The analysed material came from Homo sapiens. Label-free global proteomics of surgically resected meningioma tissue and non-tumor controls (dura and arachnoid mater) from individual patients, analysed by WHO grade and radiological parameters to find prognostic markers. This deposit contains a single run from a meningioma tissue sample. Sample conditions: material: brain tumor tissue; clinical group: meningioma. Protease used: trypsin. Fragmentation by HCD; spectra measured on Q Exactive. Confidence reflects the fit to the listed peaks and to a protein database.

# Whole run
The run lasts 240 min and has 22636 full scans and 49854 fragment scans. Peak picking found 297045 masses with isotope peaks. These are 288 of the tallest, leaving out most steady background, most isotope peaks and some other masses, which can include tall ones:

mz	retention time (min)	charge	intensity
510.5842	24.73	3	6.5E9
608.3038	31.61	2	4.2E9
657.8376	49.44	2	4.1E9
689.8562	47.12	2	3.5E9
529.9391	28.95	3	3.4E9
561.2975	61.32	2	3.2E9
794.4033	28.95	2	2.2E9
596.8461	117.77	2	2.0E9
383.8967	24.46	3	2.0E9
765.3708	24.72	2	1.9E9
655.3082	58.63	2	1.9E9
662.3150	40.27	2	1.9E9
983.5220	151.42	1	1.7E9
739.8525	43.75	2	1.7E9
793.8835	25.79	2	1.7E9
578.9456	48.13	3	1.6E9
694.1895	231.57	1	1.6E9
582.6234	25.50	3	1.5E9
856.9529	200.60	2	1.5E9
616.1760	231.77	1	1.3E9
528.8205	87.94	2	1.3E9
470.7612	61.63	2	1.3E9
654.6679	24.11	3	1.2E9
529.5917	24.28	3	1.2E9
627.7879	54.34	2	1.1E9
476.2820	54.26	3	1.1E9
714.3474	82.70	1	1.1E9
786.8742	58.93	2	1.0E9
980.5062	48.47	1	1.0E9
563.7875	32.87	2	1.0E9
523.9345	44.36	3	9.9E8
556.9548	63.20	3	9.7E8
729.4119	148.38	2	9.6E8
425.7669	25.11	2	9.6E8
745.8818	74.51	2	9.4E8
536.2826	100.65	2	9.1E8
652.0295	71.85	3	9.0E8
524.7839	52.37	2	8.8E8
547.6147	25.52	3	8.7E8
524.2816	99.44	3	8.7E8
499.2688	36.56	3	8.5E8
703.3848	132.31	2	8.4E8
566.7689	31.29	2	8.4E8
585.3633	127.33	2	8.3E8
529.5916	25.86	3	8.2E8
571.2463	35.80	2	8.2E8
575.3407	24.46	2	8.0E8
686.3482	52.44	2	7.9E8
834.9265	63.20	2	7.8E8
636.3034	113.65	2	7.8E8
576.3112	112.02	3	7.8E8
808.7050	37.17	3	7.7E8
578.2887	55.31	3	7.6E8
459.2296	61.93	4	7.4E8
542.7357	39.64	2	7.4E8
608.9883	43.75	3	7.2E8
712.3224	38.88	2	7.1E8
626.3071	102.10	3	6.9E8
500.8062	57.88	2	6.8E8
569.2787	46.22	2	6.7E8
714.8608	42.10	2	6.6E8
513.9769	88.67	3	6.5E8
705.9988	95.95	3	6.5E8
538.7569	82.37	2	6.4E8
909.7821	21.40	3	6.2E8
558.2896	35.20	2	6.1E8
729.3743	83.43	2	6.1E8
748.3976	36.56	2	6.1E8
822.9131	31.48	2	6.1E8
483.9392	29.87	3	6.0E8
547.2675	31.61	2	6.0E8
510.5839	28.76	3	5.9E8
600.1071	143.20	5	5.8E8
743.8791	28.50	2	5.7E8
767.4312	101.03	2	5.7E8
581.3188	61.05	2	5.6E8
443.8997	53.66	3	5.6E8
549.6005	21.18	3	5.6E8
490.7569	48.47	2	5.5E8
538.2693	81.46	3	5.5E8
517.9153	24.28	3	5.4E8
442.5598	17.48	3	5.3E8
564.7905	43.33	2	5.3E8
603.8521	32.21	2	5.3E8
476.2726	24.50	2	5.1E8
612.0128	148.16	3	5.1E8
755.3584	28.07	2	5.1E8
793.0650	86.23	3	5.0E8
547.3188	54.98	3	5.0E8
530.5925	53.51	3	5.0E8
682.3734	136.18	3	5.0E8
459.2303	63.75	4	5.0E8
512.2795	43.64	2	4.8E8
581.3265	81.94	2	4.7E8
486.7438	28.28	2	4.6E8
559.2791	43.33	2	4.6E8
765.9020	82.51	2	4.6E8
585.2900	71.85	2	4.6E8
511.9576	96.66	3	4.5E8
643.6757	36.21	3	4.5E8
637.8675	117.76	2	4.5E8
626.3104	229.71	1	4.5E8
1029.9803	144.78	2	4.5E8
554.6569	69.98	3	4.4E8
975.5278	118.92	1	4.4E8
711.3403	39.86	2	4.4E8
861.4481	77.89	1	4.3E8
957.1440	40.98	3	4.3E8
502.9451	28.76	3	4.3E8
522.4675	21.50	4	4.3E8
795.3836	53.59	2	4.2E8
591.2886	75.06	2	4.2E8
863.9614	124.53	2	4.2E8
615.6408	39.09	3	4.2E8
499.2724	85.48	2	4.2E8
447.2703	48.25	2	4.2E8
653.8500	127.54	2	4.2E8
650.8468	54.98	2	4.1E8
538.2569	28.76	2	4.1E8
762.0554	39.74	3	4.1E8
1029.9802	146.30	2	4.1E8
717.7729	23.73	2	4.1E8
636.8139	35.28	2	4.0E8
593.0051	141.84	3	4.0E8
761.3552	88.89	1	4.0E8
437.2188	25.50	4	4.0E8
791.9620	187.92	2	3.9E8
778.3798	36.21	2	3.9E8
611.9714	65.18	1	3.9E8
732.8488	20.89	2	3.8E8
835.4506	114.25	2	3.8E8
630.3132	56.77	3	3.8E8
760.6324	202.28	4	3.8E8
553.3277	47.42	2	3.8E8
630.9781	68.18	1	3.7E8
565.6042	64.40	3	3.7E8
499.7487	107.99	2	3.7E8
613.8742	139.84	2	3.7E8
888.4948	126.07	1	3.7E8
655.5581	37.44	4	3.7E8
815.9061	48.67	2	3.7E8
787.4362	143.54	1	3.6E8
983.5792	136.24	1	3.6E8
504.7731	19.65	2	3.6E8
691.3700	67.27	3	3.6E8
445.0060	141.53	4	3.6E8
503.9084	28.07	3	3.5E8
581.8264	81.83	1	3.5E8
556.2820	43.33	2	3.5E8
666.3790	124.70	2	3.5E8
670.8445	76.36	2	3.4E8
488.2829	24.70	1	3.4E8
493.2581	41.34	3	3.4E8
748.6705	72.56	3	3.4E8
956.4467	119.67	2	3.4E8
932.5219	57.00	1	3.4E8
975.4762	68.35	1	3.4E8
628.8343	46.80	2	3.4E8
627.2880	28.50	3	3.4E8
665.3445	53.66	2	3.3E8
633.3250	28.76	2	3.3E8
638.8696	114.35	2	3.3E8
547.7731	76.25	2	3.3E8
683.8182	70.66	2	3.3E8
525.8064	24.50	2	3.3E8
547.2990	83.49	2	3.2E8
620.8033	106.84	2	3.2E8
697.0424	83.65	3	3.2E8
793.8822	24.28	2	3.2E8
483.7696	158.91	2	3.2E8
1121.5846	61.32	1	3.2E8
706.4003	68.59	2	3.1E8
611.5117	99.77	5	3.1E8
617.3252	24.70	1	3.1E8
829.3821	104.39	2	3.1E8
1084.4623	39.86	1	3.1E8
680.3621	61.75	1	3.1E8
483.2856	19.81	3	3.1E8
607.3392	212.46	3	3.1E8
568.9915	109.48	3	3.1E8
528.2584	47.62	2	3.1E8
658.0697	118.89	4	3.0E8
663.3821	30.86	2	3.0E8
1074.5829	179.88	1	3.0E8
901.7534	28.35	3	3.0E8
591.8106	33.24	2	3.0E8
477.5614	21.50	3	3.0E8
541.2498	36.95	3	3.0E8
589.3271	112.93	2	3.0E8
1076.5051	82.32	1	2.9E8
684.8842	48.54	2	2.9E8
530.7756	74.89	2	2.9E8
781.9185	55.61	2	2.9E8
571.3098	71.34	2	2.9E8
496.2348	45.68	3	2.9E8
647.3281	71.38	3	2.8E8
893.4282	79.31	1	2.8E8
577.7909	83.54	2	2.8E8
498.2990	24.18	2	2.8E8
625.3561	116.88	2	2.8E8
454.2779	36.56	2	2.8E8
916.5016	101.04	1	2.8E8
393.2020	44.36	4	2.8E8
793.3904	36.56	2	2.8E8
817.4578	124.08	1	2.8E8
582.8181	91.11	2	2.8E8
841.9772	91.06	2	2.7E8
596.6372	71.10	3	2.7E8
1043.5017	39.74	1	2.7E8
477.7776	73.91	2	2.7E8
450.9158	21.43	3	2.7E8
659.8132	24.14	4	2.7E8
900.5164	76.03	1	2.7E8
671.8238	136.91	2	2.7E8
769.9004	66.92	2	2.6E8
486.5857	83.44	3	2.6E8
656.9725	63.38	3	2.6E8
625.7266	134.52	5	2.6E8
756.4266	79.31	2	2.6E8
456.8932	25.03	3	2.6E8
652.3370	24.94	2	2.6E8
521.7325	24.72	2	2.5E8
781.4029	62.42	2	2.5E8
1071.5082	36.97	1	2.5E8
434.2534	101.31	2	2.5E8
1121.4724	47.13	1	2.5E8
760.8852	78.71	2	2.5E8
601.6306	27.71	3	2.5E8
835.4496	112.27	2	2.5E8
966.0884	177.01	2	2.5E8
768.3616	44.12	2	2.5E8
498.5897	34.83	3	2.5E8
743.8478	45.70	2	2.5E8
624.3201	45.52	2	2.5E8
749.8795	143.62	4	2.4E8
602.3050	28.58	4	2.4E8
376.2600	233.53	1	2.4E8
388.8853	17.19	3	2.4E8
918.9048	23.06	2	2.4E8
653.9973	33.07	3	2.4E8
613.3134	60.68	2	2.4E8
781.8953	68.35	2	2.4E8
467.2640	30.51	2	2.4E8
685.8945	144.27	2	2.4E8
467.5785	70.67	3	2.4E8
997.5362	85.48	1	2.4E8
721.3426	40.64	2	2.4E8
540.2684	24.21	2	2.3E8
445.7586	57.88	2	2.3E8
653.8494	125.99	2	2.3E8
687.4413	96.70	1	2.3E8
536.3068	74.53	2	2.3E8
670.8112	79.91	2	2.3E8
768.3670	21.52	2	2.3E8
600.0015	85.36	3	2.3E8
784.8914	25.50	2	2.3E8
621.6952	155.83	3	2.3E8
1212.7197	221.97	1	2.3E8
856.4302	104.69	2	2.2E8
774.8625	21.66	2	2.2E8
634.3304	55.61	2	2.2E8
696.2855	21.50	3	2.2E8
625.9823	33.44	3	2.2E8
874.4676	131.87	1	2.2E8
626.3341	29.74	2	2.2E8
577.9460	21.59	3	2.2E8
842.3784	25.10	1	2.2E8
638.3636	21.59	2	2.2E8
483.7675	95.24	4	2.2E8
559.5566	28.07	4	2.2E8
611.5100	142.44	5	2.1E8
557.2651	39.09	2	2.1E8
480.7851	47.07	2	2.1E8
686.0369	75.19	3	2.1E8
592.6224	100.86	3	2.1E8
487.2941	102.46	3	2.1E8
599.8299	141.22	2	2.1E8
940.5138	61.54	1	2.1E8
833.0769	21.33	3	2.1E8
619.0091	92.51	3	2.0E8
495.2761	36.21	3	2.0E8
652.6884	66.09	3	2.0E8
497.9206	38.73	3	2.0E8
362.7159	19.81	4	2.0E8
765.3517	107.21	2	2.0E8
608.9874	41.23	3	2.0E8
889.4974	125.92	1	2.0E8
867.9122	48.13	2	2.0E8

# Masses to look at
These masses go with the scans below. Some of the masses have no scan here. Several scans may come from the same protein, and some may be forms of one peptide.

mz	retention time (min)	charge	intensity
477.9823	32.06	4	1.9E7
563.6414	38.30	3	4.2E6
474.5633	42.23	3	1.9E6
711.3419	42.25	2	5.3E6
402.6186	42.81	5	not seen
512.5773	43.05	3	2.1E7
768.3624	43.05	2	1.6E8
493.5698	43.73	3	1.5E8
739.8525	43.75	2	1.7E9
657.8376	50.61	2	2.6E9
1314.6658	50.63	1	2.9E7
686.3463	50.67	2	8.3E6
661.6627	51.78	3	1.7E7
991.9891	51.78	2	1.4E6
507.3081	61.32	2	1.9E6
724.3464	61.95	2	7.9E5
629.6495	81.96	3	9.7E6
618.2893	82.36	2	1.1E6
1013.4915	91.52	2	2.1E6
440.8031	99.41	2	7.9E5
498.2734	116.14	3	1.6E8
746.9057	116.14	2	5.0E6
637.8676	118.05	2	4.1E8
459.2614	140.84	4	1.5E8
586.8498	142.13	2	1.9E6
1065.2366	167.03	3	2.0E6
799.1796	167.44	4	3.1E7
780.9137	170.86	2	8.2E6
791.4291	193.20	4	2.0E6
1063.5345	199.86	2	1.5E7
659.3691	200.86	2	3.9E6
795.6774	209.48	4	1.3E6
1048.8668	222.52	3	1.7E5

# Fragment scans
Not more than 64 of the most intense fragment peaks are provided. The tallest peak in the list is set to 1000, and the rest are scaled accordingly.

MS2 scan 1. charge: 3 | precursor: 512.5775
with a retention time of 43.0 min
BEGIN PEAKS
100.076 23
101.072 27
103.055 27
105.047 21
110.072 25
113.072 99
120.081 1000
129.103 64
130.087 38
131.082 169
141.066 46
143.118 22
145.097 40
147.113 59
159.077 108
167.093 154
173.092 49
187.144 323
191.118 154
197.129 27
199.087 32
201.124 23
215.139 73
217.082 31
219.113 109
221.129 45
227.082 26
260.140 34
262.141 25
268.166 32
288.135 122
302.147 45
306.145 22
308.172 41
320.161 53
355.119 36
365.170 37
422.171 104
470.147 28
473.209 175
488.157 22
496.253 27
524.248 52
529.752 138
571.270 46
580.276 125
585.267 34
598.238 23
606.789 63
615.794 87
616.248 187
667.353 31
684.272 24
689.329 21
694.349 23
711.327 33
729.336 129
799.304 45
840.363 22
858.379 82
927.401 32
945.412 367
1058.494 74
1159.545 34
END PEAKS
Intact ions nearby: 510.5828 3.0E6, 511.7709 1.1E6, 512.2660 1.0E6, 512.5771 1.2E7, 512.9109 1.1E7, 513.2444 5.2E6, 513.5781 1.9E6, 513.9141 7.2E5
Call: GTFATLSELH[+57.0215]C[+57.0215]DK
Reliability: 90%
Source protein: Hemoglobin subunit beta (HBB, P68871) (or a close relative)
Fragment annotation: [(120.08, "imm. F"), (945.41, "y7"), (187.14, "internal TL-CO"), (616.25, "y4"), (473.21, "y7²⁺"), (131.08, "a2"), (191.12, "internal FA-CO"), (529.75, "y8²⁺"), (729.34, "y5"), (580.28, "y9²⁺"), (288.14, "b3-H2O"), (219.11, "internal FA"), (159.08, "b2"), (422.17, "y3"), (615.79, "y10²⁺"), (858.38, "y6"), (1058.49, "y8"), (215.14, "internal TL"), (129.10, "y1-H2O"), (606.79, "y10-H2O²⁺"), (147.11, "y1"), (320.16, "internal TFA"), (524.25, "internal SELH[+57.0215]"), (173.09, "internal AT"), (141.07, "b2-H2O"), (571.27, "y9-H2O²⁺"), (308.17, "internal LH[+57.0215]"), (145.10, "internal AT-CO"), (130.09, "y1-NH3"), (365.17, "y5²⁺"), (355.12, "internal H[+57.0215]C[+57.0215]"), (1159.55, "y9"), (711.33, "y5-H2O"), (927.40, "y7-H2O"), (217.08, "internal SE"), (470.15, "internal H[+57.0215]C[+57.0215]D"), (197.13, "internal TL-H2O"), (262.14, "y2"), (110.07, "imm. H"), (598.24, "y4-H2O"), (201.12, "internal LS"), (306.15, "b3"), (840.36, "y6-H2O"), (689.33, "y11²⁺")]

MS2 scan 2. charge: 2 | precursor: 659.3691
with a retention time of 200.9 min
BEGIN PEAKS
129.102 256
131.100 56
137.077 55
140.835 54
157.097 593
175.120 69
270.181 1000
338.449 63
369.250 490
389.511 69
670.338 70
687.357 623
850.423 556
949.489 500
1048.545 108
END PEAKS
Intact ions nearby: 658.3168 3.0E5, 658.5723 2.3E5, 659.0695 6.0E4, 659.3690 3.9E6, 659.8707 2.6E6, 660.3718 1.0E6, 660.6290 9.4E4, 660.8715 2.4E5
Call: [+43.0058]-LLVVYPWTQR
Reliability: 90%
Source protein: Hemoglobin subunit beta (HBB, P68871) (or a close relative)
Fragment annotation: [(270.18, "b2"), (687.36, "y5"), (157.10, "b1"), (850.42, "y6"), (949.49, "y7"), (369.25, "b3"), (129.10, "a1"), (670.34, "y5-NH3"), (175.12, "y1")]

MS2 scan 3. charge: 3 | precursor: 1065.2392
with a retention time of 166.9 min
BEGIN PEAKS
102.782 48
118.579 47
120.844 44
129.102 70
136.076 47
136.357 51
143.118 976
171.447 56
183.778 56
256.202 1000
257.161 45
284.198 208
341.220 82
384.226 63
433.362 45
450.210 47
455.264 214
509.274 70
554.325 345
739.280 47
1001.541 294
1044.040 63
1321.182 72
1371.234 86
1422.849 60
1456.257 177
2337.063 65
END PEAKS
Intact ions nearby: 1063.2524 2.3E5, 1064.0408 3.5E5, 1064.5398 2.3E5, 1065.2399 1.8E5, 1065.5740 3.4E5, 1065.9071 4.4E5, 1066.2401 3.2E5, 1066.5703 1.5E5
Call: [+57.0215]-LLGNVLVC[+57.0215]VLAHHFGKEFTPPVQAAYQK
Reliability: 35%
Source protein: Hemoglobin subunit beta (HBB, P68871) (or a close relative), if the peptide is right
Fragment annotation: [(256.20, "a2"), (143.12, "a1"), (1001.54, "y9"), (455.26, "b4"), (284.20, "b2"), (341.22, "b3"), (129.10, "y1-H2O"), (509.27, "y4"), (384.23, "internal LGNV"), (136.08, "imm. Y"), (257.16, "y2-H2O")]

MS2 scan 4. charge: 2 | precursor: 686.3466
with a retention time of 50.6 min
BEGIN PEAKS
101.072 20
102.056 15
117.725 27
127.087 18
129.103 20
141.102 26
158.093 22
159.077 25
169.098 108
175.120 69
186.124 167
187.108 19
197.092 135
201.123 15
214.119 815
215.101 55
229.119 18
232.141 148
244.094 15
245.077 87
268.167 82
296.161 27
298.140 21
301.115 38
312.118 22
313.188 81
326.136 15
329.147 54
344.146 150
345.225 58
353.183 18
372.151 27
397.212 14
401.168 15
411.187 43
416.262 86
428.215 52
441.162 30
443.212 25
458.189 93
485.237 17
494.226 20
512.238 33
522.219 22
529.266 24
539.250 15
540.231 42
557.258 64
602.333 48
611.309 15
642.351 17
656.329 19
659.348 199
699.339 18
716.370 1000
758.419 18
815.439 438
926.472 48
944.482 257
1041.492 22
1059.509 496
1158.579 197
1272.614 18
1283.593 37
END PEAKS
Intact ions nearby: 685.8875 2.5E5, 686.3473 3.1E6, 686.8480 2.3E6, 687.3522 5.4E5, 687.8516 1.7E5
Call: VNVDEVGGE[+57.0215]ALGR
Reliability: 90%
Source protein: Hemoglobin subunit beta (HBB, P68871) (or a close relative)
Fragment annotation: [(716.37, "y7"), (214.12, "b2"), (1059.51, "y10"), (815.44, "y8"), (944.48, "y9"), (659.35, "y6"), (1158.58, "y11"), (186.12, "a2"), (344.15, "internal VDE"), (232.14, "y2"), (197.09, "b2-NH3"), (458.19, "internal NVDE"), (245.08, "internal DE"), (416.26, "y4"), (313.19, "b3"), (175.12, "y1"), (557.26, "b5"), (345.23, "y3"), (215.10, "internal VD"), (329.15, "internal NVD"), (428.22, "b4"), (602.33, "y5"), (926.47, "y9-H2O"), (411.19, "b4-NH3"), (540.23, "b5-NH3"), (301.12, "internal GGE[+57.0215]"), (296.16, "b3-NH3"), (372.15, "internal GGE[+57.0215]A"), (443.21, "internal VDEV"), (529.27, "a5"), (1041.49, "y10-H2O"), (158.09, "y1-NH3"), (187.11, "internal VD-CO"), (656.33, "b6"), (229.12, "internal EV"), (1272.61, "y12"), (699.34, "y7-NH3"), (539.25, "b5-H2O"), (102.06, "imm. E"), (401.17, "internal DEVG"), (201.12, "internal EV-CO"), (326.14, "internal VDE-H2O"), (244.09, "internal GE[+57.0215]")]

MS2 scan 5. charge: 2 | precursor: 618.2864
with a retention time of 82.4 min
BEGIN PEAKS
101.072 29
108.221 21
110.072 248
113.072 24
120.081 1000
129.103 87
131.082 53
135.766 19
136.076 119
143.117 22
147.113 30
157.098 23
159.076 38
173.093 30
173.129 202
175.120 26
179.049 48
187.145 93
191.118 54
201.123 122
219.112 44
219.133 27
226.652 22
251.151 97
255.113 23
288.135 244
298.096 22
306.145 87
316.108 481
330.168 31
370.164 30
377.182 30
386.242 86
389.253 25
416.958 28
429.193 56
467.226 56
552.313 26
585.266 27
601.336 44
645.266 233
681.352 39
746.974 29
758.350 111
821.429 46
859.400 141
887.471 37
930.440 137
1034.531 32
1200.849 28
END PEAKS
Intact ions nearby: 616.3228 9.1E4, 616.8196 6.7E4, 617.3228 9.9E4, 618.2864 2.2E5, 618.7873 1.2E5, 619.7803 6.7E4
Compared with scan 1, this peptide measures about 300.15 Da lighter. Recurring here: that scan's b2 and b3. Moved by the same mass: scan 1's y5 to 429.19 (y3 here), y7 to 645.27 (y5 here), y8 to 758.35 (y6 here), y9 to 859.40 (y7 here).
Call: GTFATLSELHC[+57.0215]
Reliability: 90%
Source protein: Hemoglobin subunit beta (HBB, P68871) (or a close relative)
Fragment annotation: [(120.08, "imm. F"), (316.11, "y2"), (110.07, "imm. H"), (288.14, "b3-H2O"), (645.27, "y5"), (173.13, "internal LS-CO"), (859.40, "y7"), (930.44, "y8"), (201.12, "internal LS"), (758.35, "y6"), (251.15, "internal LH"), (306.15, "b3"), (429.19, "y3"), (467.23, "internal SELH"), (191.12, "internal FA-CO"), (131.08, "a2"), (179.05, "y1"), (219.11, "internal FA"), (159.08, "b2"), (330.17, "internal LSE"), (377.18, "b4"), (173.09, "internal AT"), (298.10, "y2-H2O")]

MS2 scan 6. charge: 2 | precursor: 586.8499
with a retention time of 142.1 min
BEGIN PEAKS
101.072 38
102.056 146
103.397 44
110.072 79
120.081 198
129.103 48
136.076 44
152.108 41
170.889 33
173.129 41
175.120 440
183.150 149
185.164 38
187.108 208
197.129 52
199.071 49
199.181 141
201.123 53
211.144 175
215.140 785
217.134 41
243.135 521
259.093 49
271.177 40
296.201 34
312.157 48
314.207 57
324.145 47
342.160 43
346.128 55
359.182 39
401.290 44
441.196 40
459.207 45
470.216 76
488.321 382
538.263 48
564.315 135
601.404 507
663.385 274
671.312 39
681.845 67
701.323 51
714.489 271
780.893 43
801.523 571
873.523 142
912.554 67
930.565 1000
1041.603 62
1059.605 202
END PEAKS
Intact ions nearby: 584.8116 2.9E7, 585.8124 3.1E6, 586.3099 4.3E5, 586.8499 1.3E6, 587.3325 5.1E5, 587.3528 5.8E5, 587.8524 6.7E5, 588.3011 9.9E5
Call: LEESLLSLIR
Reliability: 99%
Source protein: Nesprin-3 (SYNE3, Q6ZMZ3)
Fragment annotation: [(930.57, "y8"), (215.14, "a2"), (801.52, "y7"), (243.14, "b2"), (601.40, "y5"), (175.12, "y1"), (488.32, "y4"), (714.49, "y6"), (1059.61, "y9"), (102.06, "imm. E"), (912.55, "y8-H2O"), (1041.60, "y9-H2O"), (314.21, "internal SLL"), (346.13, "internal EES"), (201.12, "internal SL"), (259.09, "internal EE"), (459.21, "b4"), (401.29, "y3"), (173.13, "internal SL-CO"), (271.18, "y2-NH3"), (441.20, "b4-H2O")]

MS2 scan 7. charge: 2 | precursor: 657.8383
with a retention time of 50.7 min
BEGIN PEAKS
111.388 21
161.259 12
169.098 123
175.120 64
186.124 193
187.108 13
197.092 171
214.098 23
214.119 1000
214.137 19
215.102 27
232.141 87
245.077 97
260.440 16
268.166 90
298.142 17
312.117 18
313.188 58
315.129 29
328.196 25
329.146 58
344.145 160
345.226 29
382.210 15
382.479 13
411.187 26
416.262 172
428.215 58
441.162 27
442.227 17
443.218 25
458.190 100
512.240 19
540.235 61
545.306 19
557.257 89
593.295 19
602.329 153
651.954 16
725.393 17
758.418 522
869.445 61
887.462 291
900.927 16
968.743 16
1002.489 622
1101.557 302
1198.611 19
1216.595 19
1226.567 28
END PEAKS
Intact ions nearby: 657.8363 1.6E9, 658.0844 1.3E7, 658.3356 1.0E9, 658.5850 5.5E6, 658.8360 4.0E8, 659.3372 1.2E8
Against scan 4, the neutral mass is about 57.02 Da lighter. Shared peaks include that scan's b2, b3, b4, b5, y1, y2, y3 and y4. Shifted by that mass: that scan's y5 to 545.31, y6 to 602.33, y8 to 758.42, y9 to 887.46, y10 to 1002.49.
Call: VNVDEVGGEALGR
Reliability: 99%
Source protein: Hemoglobin subunit beta (HBB, P68871) (or a close relative)
Fragment annotation: [(214.12, "b2"), (1002.49, "y10"), (758.42, "y8"), (1101.56, "y11"), (887.46, "y9"), (186.12, "a2"), (416.26, "y4"), (197.09, "b2-NH3"), (344.15, "internal VDE"), (602.33, "y6"), (458.19, "internal NVDE"), (245.08, "internal DE"), (557.26, "b5"), (232.14, "y2"), (175.12, "y1"), (540.24, "b5-NH3"), (869.45, "y9-H2O"), (329.15, "internal NVD"), (428.22, "b4"), (313.19, "b3"), (345.23, "y3"), (315.13, "internal GGEA"), (215.10, "internal VD"), (411.19, "b4-NH3"), (328.20, "y3-NH3"), (443.22, "internal VDEV"), (545.31, "y5"), (187.11, "internal VD-CO")]

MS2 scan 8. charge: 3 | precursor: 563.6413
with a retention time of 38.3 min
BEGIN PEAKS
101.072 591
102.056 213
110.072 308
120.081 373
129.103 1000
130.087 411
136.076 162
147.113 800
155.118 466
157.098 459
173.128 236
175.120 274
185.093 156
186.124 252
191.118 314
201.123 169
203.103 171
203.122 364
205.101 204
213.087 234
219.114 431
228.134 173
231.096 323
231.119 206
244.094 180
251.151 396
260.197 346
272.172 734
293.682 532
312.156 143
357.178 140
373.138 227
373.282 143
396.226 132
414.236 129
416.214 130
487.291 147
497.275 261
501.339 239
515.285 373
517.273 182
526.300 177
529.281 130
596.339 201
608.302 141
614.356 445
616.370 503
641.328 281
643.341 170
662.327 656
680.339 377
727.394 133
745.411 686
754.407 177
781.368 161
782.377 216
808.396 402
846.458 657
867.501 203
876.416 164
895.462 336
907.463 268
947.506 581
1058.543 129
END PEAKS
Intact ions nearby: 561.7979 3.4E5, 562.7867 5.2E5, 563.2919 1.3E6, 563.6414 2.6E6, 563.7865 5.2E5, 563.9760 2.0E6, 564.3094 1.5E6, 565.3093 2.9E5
Call: VGKETVQTTEDQILK
Reliability: 99%
Source protein: Vinculin (VCL, P18206)
Fragment annotation: [(129.10, "a2"), (147.11, "y1"), (745.41, "y6"), (846.46, "y7"), (101.07, "imm. Q"), (947.51, "y8"), (616.37, "y5"), (157.10, "b2"), (614.36, "b6"), (130.09, "y1-NH3"), (515.29, "b5"), (260.20, "y2"), (497.28, "b5-H2O"), (501.34, "y4"), (373.14, "internal EDQ"), (102.06, "imm. E"), (596.34, "b6-H2O"), (487.29, "a5"), (373.28, "y3"), (357.18, "internal DQI"), (727.39, "y6-H2O"), (396.23, "b4-H2O"), (529.28, "y9-H2O²⁺"), (416.21, "internal GKET"), (414.24, "b4"), (1058.54, "y9-NH3")]

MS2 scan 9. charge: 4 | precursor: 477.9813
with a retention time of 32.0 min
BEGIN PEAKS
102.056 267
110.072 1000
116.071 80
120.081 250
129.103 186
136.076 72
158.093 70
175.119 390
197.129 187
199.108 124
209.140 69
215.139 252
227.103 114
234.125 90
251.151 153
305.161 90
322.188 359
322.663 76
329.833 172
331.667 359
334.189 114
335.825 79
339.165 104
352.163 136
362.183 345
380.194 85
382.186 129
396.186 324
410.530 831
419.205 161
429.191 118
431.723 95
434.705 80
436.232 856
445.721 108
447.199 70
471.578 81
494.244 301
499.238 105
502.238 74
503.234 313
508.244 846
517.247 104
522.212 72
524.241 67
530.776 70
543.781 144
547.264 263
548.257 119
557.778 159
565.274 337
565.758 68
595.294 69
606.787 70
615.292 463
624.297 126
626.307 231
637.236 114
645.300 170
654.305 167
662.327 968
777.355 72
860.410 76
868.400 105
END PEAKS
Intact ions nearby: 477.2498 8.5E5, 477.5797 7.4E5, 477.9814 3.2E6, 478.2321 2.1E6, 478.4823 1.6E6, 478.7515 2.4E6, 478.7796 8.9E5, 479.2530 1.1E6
Call: ELHC[+57.0215]DKLHVDPENFR
Reliability: 99%
Source protein: Hemoglobin subunit beta (HBB, P68871) (or a close relative)
Fragment annotation: [(110.07, "imm. H"), (662.33, "y5"), (436.23, "y3"), (508.24, "b8-H2O²⁺"), (615.29, "b10-H2O²⁺"), (175.12, "y1"), (322.19, "y2"), (331.67, "y5²⁺"), (362.18, "b3-H2O"), (565.27, "y4"), (102.06, "a1"), (547.26, "y4-H2O"), (215.14, "a2"), (120.08, "imm. F"), (645.30, "y5-NH3"), (419.21, "y3-NH3"), (557.78, "b9-H2O²⁺"), (251.15, "internal LH"), (352.16, "internal HVD"), (624.30, "b10²⁺"), (199.11, "internal PE-CO"), (227.10, "internal PE"), (637.24, "b5-H2O"), (445.72, "y14⁴⁺"), (517.25, "b8²⁺"), (305.16, "y2-NH3"), (380.19, "b3"), (322.66, "y5-H2O²⁺"), (777.36, "y6"), (522.21, "b4-H2O"), (158.09, "y1-NH3")]

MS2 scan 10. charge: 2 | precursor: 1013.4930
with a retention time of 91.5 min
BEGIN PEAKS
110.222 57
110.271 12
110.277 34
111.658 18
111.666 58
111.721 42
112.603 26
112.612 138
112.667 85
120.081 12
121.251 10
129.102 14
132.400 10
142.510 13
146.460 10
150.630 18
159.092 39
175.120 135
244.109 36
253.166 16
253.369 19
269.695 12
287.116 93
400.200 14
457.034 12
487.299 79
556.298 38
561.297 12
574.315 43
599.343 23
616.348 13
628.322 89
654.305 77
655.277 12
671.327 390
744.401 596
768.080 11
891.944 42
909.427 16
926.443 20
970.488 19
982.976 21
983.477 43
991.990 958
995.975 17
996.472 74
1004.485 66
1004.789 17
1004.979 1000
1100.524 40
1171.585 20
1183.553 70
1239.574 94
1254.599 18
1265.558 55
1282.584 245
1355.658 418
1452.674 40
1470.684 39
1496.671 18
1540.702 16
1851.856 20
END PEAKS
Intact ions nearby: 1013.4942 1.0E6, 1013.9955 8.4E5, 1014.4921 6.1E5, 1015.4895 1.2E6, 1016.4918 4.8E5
Call: [+43.0058]-GWLRDPSASPGDAGEQAIR
Reliability: 75%
Source protein: Vinculin (VCL, P18206), if the peptide is right
Fragment annotation: [(1004.98, "precursor-NH3²⁺"), (744.40, "y7"), (1355.66, "y14"), (671.33, "b5"), (1282.58, "b12"), (175.12, "y1"), (287.12, "b2"), (487.30, "y4"), (654.31, "b5-NH3"), (1004.49, "precursor-H2O²⁺"), (1265.56, "b12-NH3"), (1452.67, "y15-H2O"), (1100.52, "y11"), (159.09, "imm. W"), (1470.68, "y15"), (556.30, "b4"), (926.44, "b8"), (1851.86, "b18"), (1171.59, "y12"), (909.43, "b8-NH3"), (400.20, "b3"), (616.35, "y5")]

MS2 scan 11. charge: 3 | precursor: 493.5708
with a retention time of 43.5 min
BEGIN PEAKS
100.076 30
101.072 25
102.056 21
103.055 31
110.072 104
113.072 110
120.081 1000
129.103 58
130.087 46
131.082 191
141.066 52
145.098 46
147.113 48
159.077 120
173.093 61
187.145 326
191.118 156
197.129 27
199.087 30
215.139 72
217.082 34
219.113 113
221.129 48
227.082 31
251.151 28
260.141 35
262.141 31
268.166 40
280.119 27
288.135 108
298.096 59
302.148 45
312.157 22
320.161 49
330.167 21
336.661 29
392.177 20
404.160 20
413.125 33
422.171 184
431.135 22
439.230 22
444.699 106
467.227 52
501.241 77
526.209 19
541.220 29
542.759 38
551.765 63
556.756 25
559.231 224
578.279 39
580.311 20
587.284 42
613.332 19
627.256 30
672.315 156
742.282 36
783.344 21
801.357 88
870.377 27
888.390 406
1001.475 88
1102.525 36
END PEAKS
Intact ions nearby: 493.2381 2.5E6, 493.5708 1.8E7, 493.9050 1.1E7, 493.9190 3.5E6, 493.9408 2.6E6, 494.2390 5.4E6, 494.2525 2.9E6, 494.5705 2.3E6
Compared with scan 1, this peptide measures about 57.02 Da lighter. Shared peaks include that scan's b2, y1, y2 and y3. Shifted by that mass, divided by the ion's charge: scan 1's y4 to 559.23, y5 to 672.32, y5²⁺ to 336.66, y6 to 801.36, y7 to 888.39.
Call: GTFATLSELHC[+57.0215]DK
Reliability: 99%
Source protein: Hemoglobin subunit beta (HBB, P68871) (or a close relative)
Fragment annotation: [(120.08, "imm. F"), (888.39, "y7"), (187.15, "internal TL-CO"), (559.23, "y4"), (131.08, "a2"), (422.17, "y3"), (191.12, "internal FA-CO"), (672.32, "y5"), (159.08, "b2"), (219.11, "internal FA"), (288.14, "b3-H2O"), (444.70, "y7²⁺"), (110.07, "imm. H"), (1001.48, "y8"), (801.36, "y6"), (501.24, "y8²⁺"), (215.14, "internal TL"), (551.77, "y9²⁺"), (173.09, "internal AT"), (298.10, "internal HC[+57.0215]"), (129.10, "y1-H2O"), (141.07, "b2-H2O"), (467.23, "internal SELH"), (320.16, "internal TFA"), (147.11, "y1"), (130.09, "y1-NH3"), (145.10, "internal AT-CO"), (302.15, "internal TFA-H2O"), (587.28, "y10²⁺"), (578.28, "y10-H2O²⁺"), (542.76, "y9-H2O²⁺"), (1102.53, "y9"), (217.08, "internal SE"), (413.13, "internal HC[+57.0215]D"), (262.14, "y2"), (541.22, "y4-H2O"), (336.66, "y5²⁺"), (251.15, "internal LH"), (197.13, "internal TL-H2O"), (280.12, "y4²⁺"), (870.38, "y7-H2O"), (312.16, "internal LSE-H2O"), (783.34, "y6-H2O"), (102.06, "imm. E"), (330.17, "internal LSE"), (392.18, "y6-H2O²⁺"), (404.16, "y3-H2O"), (526.21, "internal LHC[+57.0215]D")]

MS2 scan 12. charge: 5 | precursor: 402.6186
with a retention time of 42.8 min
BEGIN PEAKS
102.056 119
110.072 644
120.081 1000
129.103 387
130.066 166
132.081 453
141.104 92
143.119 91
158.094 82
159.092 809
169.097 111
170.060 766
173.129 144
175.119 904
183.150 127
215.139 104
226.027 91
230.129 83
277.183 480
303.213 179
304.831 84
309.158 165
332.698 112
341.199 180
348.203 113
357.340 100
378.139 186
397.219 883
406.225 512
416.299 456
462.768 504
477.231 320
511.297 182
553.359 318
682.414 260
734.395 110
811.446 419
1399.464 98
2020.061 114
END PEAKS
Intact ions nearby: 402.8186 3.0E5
Call: WAEKPAFGTPLEEHLKR
Reliability: 90%
Source protein: Rho GTPase-activating protein 17 (ARHGAP17, Q68EM7)
Fragment annotation: [(120.08, "imm. F"), (175.12, "y1"), (397.22, "y6-H2O²⁺"), (159.09, "imm. W"), (110.07, "imm. H"), (406.23, "y6²⁺"), (462.77, "y7²⁺"), (277.18, "y4²⁺"), (416.30, "y3"), (811.45, "y6"), (553.36, "y4"), (511.30, "y8²⁺"), (341.20, "y8³⁺"), (303.21, "y2"), (102.06, "imm. E"), (332.70, "y5-H2O²⁺"), (169.10, "internal PA"), (141.10, "internal PA-CO"), (230.13, "a2"), (158.09, "y1-NH3")]

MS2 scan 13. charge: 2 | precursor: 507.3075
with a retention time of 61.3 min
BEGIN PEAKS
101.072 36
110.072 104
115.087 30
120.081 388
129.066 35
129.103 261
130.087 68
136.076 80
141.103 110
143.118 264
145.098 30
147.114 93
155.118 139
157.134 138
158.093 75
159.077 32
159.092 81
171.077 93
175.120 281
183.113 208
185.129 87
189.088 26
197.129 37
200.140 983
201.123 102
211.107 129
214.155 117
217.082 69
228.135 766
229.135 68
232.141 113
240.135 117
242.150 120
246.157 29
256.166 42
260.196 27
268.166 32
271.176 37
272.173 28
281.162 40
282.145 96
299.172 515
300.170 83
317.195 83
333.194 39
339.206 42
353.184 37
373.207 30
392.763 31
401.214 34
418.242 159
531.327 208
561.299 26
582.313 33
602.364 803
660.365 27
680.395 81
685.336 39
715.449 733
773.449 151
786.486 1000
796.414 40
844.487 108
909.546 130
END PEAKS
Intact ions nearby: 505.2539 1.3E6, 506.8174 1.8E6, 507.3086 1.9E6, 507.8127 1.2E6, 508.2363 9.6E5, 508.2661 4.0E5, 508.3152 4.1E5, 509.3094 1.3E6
Call: NLAIALTAAR
Reliability: 99%
Source protein: Glycerol-3-phosphate dehydrogenase, mitochondrial (GPD2, P43304)
Fragment annotation: [(786.49, "y8"), (200.14, "a2"), (602.36, "y6"), (228.14, "b2"), (715.45, "y7"), (299.17, "b3"), (175.12, "y1"), (531.33, "y5"), (418.24, "y4"), (157.13, "internal LA-CO"), (211.11, "b2-NH3"), (282.15, "b3-NH3"), (185.13, "internal LA"), (317.20, "y3"), (300.17, "y3-NH3"), (680.40, "b7-NH3"), (158.09, "y1-NH3"), (256.17, "internal AIA"), (281.16, "b3-H2O"), (271.18, "a3"), (401.21, "y4-NH3"), (246.16, "y2")]

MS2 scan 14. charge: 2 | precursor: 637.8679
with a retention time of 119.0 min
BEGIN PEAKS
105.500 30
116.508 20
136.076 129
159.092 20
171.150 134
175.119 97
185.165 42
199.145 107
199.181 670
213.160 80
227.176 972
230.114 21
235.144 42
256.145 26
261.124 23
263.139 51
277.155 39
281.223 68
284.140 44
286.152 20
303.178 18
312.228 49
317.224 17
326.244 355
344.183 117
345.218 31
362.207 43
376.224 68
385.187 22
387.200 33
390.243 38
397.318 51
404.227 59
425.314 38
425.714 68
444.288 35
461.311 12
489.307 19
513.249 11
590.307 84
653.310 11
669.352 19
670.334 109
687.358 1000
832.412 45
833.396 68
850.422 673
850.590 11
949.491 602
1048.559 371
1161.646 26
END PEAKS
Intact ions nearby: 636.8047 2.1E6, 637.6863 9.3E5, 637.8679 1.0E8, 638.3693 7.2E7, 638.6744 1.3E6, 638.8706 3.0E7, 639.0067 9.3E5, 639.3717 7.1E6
Relative to scan 2, this peptide measures about 43.00 Da lighter. Shared peaks include that scan's y1, y5, y6 and y7. Moved by the same mass: scan 2's b2 to 227.18, b3 to 326.24.
Call: LLVVYPWTQR
Reliability: 99%
Source protein: Hemoglobin subunit beta (HBB, P68871) (or a close relative)
Fragment annotation: [(687.36, "y5"), (227.18, "b2"), (850.42, "y6"), (199.18, "a2"), (949.49, "y7"), (1048.56, "y8"), (326.24, "b3"), (171.15, "internal VV-CO"), (136.08, "imm. Y"), (344.18, "y5²⁺"), (670.33, "y5-NH3"), (199.15, "internal VV"), (175.12, "y1"), (590.31, "y4"), (213.16, "internal LV"), (833.40, "y6-NH3"), (425.71, "y6²⁺"), (404.23, "y3"), (397.32, "a4"), (263.14, "internal VY"), (312.23, "internal LVV"), (832.41, "y6-H2O"), (284.14, "internal PW"), (362.21, "internal VVY"), (185.17, "internal LV-CO"), (235.14, "internal VY-CO"), (425.31, "b4"), (387.20, "y3-NH3"), (1161.65, "y9"), (256.15, "internal PW-CO"), (261.12, "internal YP"), (385.19, "internal PWT"), (230.11, "internal TQ"), (286.15, "y2-NH3"), (159.09, "imm. W"), (669.35, "y5-H2O"), (303.18, "y2"), (513.25, "internal PWTQ")]

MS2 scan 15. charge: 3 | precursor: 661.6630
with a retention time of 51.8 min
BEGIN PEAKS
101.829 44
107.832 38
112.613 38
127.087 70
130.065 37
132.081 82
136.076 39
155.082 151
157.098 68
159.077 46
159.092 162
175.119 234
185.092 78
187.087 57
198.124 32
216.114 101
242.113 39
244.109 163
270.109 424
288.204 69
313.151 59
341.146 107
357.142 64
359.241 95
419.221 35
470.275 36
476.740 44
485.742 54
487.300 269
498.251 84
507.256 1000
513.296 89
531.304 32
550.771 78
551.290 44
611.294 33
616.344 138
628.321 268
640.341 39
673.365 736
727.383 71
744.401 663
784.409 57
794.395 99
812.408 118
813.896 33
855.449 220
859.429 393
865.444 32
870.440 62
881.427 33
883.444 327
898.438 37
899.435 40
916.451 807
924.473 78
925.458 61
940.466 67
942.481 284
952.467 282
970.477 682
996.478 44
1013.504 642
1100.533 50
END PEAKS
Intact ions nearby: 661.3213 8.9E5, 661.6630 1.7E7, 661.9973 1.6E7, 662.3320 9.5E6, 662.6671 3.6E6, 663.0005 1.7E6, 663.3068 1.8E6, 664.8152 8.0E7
Call: GWLRDPSASPGDAGEQAIR
Reliability: 99%
Source protein: Vinculin (VCL, P18206)
Fragment annotation: [(507.26, "y10²⁺"), (916.45, "y9"), (673.37, "y6"), (970.48, "b9"), (744.40, "y7"), (1013.50, "y10"), (270.11, "internal PGD"), (859.43, "y8"), (883.44, "b8"), (942.48, "a9"), (952.47, "b9-H2O"), (487.30, "y4"), (628.32, "b5"), (175.12, "y1"), (855.45, "a8"), (244.11, "b2"), (159.09, "imm. W"), (155.08, "internal PG"), (616.34, "y5"), (812.41, "b7"), (341.15, "internal PGDA"), (216.11, "a2"), (794.40, "b7-H2O"), (359.24, "y3"), (513.30, "b4"), (498.25, "y10-H2O²⁺"), (185.09, "internal PS"), (550.77, "y11²⁺"), (127.09, "internal PG-CO"), (288.20, "y2"), (157.10, "internal PS-CO"), (357.14, "internal SPGD"), (870.44, "y17²⁺"), (313.15, "internal ASPG"), (784.41, "a7"), (485.74, "b9²⁺"), (1100.53, "y11"), (159.08, "internal SA"), (476.74, "b9-H2O²⁺"), (996.48, "y10-NH3"), (899.44, "y9-H2O M+1"), (242.11, "internal SPG"), (898.44, "y9-H2O"), (470.28, "y4-NH3"), (611.29, "b5-NH3"), (813.90, "y16²⁺")]

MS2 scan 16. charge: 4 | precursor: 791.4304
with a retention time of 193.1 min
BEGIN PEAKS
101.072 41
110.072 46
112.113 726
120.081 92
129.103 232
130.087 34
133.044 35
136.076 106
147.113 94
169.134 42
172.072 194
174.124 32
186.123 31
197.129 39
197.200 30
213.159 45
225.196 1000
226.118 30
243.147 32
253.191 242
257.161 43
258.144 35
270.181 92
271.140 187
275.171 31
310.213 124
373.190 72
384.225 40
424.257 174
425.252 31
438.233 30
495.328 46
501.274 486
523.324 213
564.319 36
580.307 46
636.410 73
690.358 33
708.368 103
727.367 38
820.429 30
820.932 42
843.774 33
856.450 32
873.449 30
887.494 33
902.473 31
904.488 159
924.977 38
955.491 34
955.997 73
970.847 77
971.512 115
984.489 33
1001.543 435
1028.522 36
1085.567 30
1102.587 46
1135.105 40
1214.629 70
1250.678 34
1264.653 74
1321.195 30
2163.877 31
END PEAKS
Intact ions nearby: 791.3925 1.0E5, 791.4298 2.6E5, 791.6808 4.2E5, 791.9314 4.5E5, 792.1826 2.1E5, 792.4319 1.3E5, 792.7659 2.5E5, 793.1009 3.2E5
Call: [+26.0157]-LLGNVLVC[+57.0215]VLAHHFGKEFTPPVQAAYQK
Reliability: 90%
Source protein: Hemoglobin subunit beta (HBB, P68871) (or a close relative)
Fragment annotation: [(225.20, "a2"), (112.11, "a1"), (501.27, "y9²⁺"), (1001.54, "y9"), (253.19, "b2"), (129.10, "y1-H2O"), (523.32, "b5"), (172.07, "internal GN"), (271.14, "internal GNV"), (424.26, "b4"), (904.49, "y8"), (310.21, "b3"), (136.08, "imm. Y"), (708.37, "y6"), (147.11, "y1"), (120.08, "imm. F"), (970.85, "y26³⁺"), (636.41, "b6"), (373.19, "internal LVC[+57.0215]"), (1214.63, "y21²⁺"), (580.31, "y5"), (495.33, "a5"), (1102.59, "y10"), (110.07, "imm. H"), (213.16, "internal VL"), (257.16, "y2-H2O"), (169.13, "internal PV-CO"), (101.07, "imm. Q"), (384.23, "internal LGNV"), (197.13, "internal PV"), (1028.52, "y18²⁺"), (133.04, "imm. C(cam)"), (258.14, "y2-NH3"), (130.09, "y1-NH3"), (984.49, "y17-NH3²⁺"), (186.12, "internal GK"), (275.17, "y2"), (438.23, "y3"), (1085.57, "y10-NH3")]

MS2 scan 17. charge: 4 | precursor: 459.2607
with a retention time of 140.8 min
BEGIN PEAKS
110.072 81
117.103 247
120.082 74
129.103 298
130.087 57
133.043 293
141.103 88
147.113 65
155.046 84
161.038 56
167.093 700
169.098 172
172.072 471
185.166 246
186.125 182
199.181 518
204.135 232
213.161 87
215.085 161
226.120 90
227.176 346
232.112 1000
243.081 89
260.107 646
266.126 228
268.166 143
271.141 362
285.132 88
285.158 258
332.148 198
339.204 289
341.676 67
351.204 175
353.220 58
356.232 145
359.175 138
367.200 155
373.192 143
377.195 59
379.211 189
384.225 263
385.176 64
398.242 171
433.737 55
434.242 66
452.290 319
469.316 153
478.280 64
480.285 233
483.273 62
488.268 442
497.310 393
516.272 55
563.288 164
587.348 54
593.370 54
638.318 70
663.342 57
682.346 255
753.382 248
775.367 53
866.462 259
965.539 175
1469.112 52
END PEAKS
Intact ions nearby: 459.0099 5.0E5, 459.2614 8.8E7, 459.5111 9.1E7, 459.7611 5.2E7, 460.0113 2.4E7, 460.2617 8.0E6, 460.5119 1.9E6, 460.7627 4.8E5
Call: LLGNVLVC[+57.0215]VLAH[+57.0215]HFGK
Reliability: 85%
Source protein: Hemoglobin subunit beta (HBB, P68871) (or a close relative)
Fragment annotation: [(199.18, "a2"), (488.27, "y4"), (497.31, "b5"), (271.14, "internal GNV"), (227.18, "b2"), (129.10, "y1-H2O"), (133.04, "imm. C(cam)"), (384.23, "internal LGNV"), (866.46, "y7"), (285.16, "internal LGN"), (682.35, "y5"), (753.38, "y6"), (480.29, "b5-NH3"), (204.14, "y2"), (379.21, "internal LAH[+57.0215]"), (186.13, "y2-H2O"), (351.20, "y3"), (965.54, "y8"), (398.24, "b4"), (563.29, "y9²⁺"), (469.32, "a5"), (373.19, "internal LVC[+57.0215]"), (359.18, "internal VC[+57.0215]V"), (110.07, "imm. H"), (120.08, "imm. F"), (341.68, "y5²⁺"), (147.11, "y1"), (478.28, "internal VLAH[+57.0215]"), (483.27, "y8²⁺"), (377.20, "y6²⁺"), (130.09, "y1-NH3"), (433.74, "y7²⁺"), (516.27, "internal LAH[+57.0215]H"), (593.37, "b6-NH3")]

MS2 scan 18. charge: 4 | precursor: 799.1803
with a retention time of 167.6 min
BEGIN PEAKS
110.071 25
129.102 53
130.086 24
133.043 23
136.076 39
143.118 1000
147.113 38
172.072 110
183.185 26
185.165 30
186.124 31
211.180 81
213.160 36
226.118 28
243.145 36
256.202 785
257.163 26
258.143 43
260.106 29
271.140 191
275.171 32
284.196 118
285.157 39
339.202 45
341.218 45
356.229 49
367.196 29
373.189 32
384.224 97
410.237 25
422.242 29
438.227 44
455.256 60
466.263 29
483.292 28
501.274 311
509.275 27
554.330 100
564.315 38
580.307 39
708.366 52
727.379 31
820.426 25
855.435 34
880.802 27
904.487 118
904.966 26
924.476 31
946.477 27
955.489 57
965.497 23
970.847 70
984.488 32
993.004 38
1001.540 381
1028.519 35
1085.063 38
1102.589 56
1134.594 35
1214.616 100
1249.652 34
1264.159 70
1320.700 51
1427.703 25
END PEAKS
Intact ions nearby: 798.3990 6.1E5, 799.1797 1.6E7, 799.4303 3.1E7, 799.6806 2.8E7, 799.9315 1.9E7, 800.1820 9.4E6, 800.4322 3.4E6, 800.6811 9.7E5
Against scan 16, the neutral mass is about 31.00 Da heavier. Recurring here: scan 16's y6, y8, y9, y9²⁺, y10, y18²⁺, y21²⁺ and y26³⁺. Shifted by that mass: that scan's b2 to 284.20, b3 to 341.22, b4 to 455.26, b5 to 554.33.
Call: [+57.0215]-LLGNVLVC[+57.0215]VLAHHFGKEFTPPVQAAYQK
Reliability: 70%
Source protein: Hemoglobin subunit beta (HBB, P68871) (or a close relative), if the peptide is right
Fragment annotation: [(143.12, "a1"), (256.20, "a2"), (1001.54, "y9"), (501.27, "y9²⁺"), (271.14, "internal GNV"), (284.20, "b2"), (904.49, "y8"), (172.07, "internal GN"), (554.33, "b5"), (1214.62, "y21²⁺"), (384.22, "internal LGNV"), (1264.16, "y22²⁺"), (970.85, "y26³⁺"), (455.26, "b4"), (1102.59, "y10"), (129.10, "y1-H2O"), (708.37, "y6"), (1320.70, "y23²⁺"), (341.22, "b3"), (258.14, "y2-NH3"), (580.31, "y5"), (136.08, "imm. Y"), (285.16, "internal LGN"), (147.11, "y1"), (1085.06, "y19²⁺"), (993.00, "y17²⁺"), (564.32, "internal PPVQAA"), (213.16, "internal VL"), (1134.59, "y20²⁺"), (1028.52, "y18²⁺"), (1249.65, "y11"), (373.19, "internal LVC[+57.0215]"), (984.49, "y17-NH3²⁺"), (275.17, "y2"), (186.12, "internal GK"), (924.48, "y16²⁺"), (185.17, "internal VL-CO"), (422.24, "internal PPVQ"), (260.11, "internal VC[+57.0215]"), (509.28, "y4"), (880.80, "y23³⁺"), (257.16, "y2-H2O"), (110.07, "imm. H"), (130.09, "y1-NH3"), (133.04, "imm. C(cam)")]

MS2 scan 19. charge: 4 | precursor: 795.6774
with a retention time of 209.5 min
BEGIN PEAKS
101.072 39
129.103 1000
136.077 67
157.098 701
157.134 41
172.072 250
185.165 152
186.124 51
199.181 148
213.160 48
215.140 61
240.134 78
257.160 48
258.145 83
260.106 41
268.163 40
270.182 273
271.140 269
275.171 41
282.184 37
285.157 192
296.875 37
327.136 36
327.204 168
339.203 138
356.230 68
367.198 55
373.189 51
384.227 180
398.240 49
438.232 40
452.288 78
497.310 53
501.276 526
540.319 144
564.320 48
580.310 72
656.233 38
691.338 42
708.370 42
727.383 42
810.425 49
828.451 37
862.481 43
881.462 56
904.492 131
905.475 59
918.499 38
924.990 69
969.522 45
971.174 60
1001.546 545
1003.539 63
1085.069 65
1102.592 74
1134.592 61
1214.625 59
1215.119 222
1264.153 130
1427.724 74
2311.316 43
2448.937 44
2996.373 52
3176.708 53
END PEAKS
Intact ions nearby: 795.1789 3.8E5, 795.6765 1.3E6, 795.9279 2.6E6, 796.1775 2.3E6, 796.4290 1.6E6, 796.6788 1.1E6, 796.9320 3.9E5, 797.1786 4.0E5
Against scan 16, this peptide measures about 16.99 Da heavier. Recurring here: scan 16's y3, y5, y6, y8, y9, y9²⁺, y10 and y21²⁺. Moved by the same mass: scan 16's b2 to 270.18, b3 to 327.20, b5 to 540.32.
Call: [+43.0058]-LLGNVLVC[+57.0215]VLAHHFGKEFTPPVQAAYQK
Reliability: 85%
Source protein: Hemoglobin subunit beta (HBB, P68871) (or a close relative)
Fragment annotation: [(129.10, "a1"), (157.10, "b1"), (1001.55, "y9"), (501.28, "y9²⁺"), (270.18, "b2"), (271.14, "internal GNV"), (172.07, "internal GN"), (285.16, "internal LGN"), (384.23, "internal LGNV"), (327.20, "b3"), (185.17, "internal VL-CO"), (540.32, "b5"), (904.49, "y8"), (1264.15, "y22²⁺"), (258.15, "y2-NH3"), (1102.59, "y10"), (580.31, "y5"), (136.08, "imm. Y"), (1085.07, "y19²⁺"), (1214.63, "y21²⁺"), (373.19, "internal LVC[+57.0215]"), (186.12, "internal GK"), (564.32, "internal PPVQAA"), (213.16, "internal VL"), (257.16, "y2-H2O"), (691.34, "y6-NH3"), (708.37, "y6"), (275.17, "y2"), (260.11, "internal VC[+57.0215]"), (438.23, "y3"), (101.07, "imm. Q"), (828.45, "b15-H2O²⁺")]

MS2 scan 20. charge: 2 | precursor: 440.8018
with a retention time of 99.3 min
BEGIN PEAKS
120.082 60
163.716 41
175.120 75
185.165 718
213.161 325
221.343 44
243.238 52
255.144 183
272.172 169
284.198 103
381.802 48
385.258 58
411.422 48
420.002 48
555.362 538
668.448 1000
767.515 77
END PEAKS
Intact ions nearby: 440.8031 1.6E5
Call: IVLGLLPR
Reliability: 99%
Source protein: Platelet-activating factor acetylhydrolase IB subunit alpha2 (PAFAH1B2, P68402)
Fragment annotation: [(668.45, "y6"), (185.17, "a2"), (555.36, "y5"), (213.16, "b2"), (255.14, "y2-NH3"), (272.17, "y2"), (284.20, "internal LGL"), (767.52, "y7"), (175.12, "y1"), (385.26, "y3")]

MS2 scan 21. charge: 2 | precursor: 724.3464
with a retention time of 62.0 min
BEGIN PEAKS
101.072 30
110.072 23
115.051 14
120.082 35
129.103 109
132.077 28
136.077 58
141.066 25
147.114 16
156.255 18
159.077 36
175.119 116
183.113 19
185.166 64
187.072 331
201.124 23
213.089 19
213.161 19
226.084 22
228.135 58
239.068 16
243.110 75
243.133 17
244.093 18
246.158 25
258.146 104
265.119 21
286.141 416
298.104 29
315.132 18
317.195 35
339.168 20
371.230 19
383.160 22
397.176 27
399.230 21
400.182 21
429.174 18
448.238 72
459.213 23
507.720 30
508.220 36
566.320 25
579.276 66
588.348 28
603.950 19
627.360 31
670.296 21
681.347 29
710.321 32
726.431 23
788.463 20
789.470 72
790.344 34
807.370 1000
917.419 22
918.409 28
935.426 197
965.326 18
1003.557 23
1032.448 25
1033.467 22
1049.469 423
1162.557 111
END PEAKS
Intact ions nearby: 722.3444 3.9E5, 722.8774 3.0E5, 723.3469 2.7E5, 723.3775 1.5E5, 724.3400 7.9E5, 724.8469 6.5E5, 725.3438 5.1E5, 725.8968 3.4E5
Call: GEVINQPMMMAAR
Reliability: 99%
Source protein: Vinculin (VCL, P18206)
Fragment annotation: [(807.37, "y7"), (1049.47, "y9"), (286.14, "b3"), (187.07, "b2"), (935.43, "y8"), (175.12, "y1"), (1162.56, "y10"), (258.15, "a3"), (243.11, "internal NQ"), (448.24, "y4"), (579.28, "y5"), (185.17, "internal VI-CO"), (228.14, "internal IN"), (159.08, "a2"), (317.20, "y3"), (790.34, "y7-NH3"), (710.32, "y6"), (101.07, "imm. Q"), (918.41, "y8-NH3"), (1032.45, "y9-NH3"), (246.16, "y2"), (399.23, "b4"), (213.16, "internal VI"), (371.23, "a4")]

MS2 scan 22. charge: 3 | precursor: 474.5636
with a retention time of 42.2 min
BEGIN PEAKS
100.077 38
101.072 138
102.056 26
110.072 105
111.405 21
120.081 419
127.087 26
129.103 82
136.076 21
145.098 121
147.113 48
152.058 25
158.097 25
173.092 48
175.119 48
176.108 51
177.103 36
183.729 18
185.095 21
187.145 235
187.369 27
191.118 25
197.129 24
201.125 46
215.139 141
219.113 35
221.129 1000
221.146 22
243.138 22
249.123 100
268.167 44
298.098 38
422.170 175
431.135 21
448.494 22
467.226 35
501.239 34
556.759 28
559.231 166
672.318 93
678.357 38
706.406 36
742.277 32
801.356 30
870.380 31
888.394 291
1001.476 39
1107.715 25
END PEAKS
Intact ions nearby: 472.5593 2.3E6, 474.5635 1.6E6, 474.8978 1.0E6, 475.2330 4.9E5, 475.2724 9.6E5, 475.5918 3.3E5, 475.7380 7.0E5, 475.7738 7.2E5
Relative to scan 11, the neutral mass is about 57.02 Da lighter. The peaks in common include scan 11's y1, y3, y4, y5, y6, y7, y8 and y8²⁺.
Call: TFATLSELHC[+57.0215]DK
Reliability: 99%
Source protein: Hemoglobin subunit beta (HBB, P68871) (or a close relative)
Fragment annotation: [(221.13, "a2"), (120.08, "imm. F"), (888.39, "y7"), (187.15, "internal TL-CO"), (422.17, "y3"), (559.23, "y4"), (215.14, "internal TL"), (145.10, "internal AT-CO"), (110.07, "imm. H"), (249.12, "b2"), (672.32, "y5"), (129.10, "y1-H2O"), (147.11, "y1"), (173.09, "internal AT"), (201.13, "internal LS"), (1001.48, "y8"), (298.10, "internal HC[+57.0215]"), (467.23, "internal SELH"), (219.11, "internal FA"), (501.24, "y8²⁺"), (870.38, "y7-H2O"), (801.36, "y6"), (102.06, "imm. E"), (191.12, "internal FA-CO"), (197.13, "internal TL-H2O")]

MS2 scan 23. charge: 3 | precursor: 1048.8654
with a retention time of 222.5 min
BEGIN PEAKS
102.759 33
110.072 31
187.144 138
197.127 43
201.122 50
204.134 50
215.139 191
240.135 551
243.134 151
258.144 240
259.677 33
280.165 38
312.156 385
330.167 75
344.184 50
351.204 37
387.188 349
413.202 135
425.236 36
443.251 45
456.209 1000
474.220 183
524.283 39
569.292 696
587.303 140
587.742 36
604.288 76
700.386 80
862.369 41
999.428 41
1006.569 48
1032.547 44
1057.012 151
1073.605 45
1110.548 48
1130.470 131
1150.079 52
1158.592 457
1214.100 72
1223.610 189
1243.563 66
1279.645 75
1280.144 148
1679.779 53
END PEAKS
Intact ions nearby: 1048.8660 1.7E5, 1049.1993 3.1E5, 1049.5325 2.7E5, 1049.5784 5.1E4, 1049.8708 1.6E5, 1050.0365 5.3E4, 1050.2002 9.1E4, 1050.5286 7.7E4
Call: [+43.0058]-TIESILEPVAQQISHLVIMHEEGEVDGK
Reliability: 40%
Source protein: Vinculin (VCL, P18206), if the peptide is right
Fragment annotation: [(456.21, "b4-H2O"), (569.29, "b5-H2O"), (240.14, "b2-H2O"), (1158.59, "y21²⁺"), (312.16, "internal IES-H2O"), (387.19, "b3"), (258.14, "b2"), (215.14, "internal IE-CO"), (474.22, "b4"), (243.13, "internal IE"), (1280.14, "y23²⁺ M+1"), (587.30, "b5"), (1130.47, "y10"), (700.39, "b6"), (604.29, "y6"), (1279.65, "y23²⁺"), (330.17, "internal IES"), (1214.10, "y22-H2O²⁺"), (1243.56, "y11"), (1679.78, "y15"), (1150.08, "y21-NH3²⁺"), (204.13, "y2"), (201.12, "internal SI"), (443.25, "internal IESI"), (197.13, "internal PV"), (999.43, "y9"), (862.37, "y8"), (524.28, "internal PVAQQ"), (110.07, "imm. H")]

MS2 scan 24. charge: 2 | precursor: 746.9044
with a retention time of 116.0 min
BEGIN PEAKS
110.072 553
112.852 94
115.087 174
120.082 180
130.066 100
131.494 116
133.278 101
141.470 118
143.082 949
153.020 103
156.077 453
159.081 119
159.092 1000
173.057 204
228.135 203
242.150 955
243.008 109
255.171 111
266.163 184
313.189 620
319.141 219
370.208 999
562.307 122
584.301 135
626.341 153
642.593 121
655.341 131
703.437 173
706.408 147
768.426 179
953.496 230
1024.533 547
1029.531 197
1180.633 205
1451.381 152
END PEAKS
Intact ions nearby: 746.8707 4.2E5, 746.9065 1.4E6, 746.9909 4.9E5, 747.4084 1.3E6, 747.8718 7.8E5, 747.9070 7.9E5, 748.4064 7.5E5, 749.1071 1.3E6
Call: [+43.0058]-VVAGVANALAHKYH
Reliability: 90%
Source protein: Hemoglobin subunit beta (HBB, P68871) (or a close relative)
Fragment annotation: [(370.21, "b4"), (242.15, "b2"), (143.08, "b1"), (313.19, "b3"), (110.07, "imm. H"), (1024.53, "y9"), (156.08, "y1"), (953.50, "y8"), (319.14, "y2"), (1180.63, "y11"), (228.14, "internal VAG"), (1029.53, "b11-NH3"), (266.16, "internal HK"), (768.43, "y6"), (115.09, "a1"), (626.34, "y12²⁺"), (584.30, "y4"), (655.34, "y5"), (562.31, "y10²⁺")]

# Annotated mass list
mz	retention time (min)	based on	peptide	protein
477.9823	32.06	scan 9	ELHC[+57.0215]DKLHVDPENFR	HBB (or a close relative)
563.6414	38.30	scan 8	VGKETVQTTEDQILK	VCL
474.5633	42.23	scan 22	TFATLSELHC[+57.0215]DK	HBB (or a close relative)
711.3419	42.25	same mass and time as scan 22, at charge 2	TFATLSELHC[+57.0215]DK	HBB (or a close relative)
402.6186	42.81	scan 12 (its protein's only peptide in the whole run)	WAEKPAFGTPLEEHLKR	ARHGAP17 (rests on one peptide)
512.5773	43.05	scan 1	GTFATLSELH[+57.0215]C[+57.0215]DK	HBB (or a close relative)
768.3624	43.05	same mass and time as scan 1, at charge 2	GTFATLSELH[+57.0215]C[+57.0215]DK	HBB (or a close relative)
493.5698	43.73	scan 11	GTFATLSELHC[+57.0215]DK	HBB (or a close relative)
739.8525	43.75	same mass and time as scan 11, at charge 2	GTFATLSELHC[+57.0215]DK	HBB (or a close relative)
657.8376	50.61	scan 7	VNVDEVGGEALGR	HBB (or a close relative)
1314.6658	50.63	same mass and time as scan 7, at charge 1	VNVDEVGGEALGR	HBB (or a close relative)
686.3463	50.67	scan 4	VNVDEVGGE[+57.0215]ALGR	HBB (or a close relative)
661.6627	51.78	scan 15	GWLRDPSASPGDAGEQAIR	VCL
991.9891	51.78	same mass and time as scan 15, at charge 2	GWLRDPSASPGDAGEQAIR	VCL
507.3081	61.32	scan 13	NLAIALTAAR	GPD2
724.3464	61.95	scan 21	GEVINQPMMMAAR	VCL
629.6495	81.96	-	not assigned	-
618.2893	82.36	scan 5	GTFATLSELHC[+57.0215]	HBB (or a close relative)
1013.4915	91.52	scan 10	[+43.0058]-GWLRDPSASPGDAGEQAIR (uncertain)	VCL, if the peptide is right
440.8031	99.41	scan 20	IVLGLLPR	PAFAH1B2
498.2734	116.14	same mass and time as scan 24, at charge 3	[+43.0058]-VVAGVANALAHKYH	HBB (or a close relative)
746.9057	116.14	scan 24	[+43.0058]-VVAGVANALAHKYH	HBB (or a close relative)
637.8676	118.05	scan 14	LLVVYPWTQR	HBB (or a close relative)
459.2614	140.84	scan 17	LLGNVLVC[+57.0215]VLAH[+57.0215]HFGK	HBB (or a close relative)
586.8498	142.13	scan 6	LEESLLSLIR	SYNE3
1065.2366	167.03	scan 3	[+57.0215]-LLGNVLVC[+57.0215]VLAHHFGKEFTPPVQAAYQK (only a guess)	HBB (or a close relative), if the peptide is right
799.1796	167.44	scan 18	[+57.0215]-LLGNVLVC[+57.0215]VLAHHFGKEFTPPVQAAYQK (uncertain)	HBB (or a close relative), if the peptide is right
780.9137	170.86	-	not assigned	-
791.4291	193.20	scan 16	[+26.0157]-LLGNVLVC[+57.0215]VLAHHFGKEFTPPVQAAYQK	HBB (or a close relative)
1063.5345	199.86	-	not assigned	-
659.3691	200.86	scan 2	[+43.0058]-LLVVYPWTQR	HBB (or a close relative)
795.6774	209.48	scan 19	[+43.0058]-LLGNVLVC[+57.0215]VLAHHFGKEFTPPVQAAYQK	HBB (or a close relative)
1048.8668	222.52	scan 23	[+43.0058]-TIESILEPVAQQISHLVIMHEEGEVDGK (only a guess)	VCL, if the peptide is right

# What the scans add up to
- Scans 1, 2, 4, 5, 7, 9, 11, 14, 16, 17, 19, 22 and 24: 9 peptides of Hemoglobin subunit beta (HBB, P68871). These scans cover residues 19-41 and 84-147 of its 147 residues. 3 of the peptides could also come from a close relative. Scans 3 and 18 may belong here too.
- Scans 8, 15 and 21: 3 peptides of Vinculin (VCL, P18206). These scans cover residues 57-71, 282-300 and 891-903 of its 1134 residues. Scans 10 and 23 may belong here too.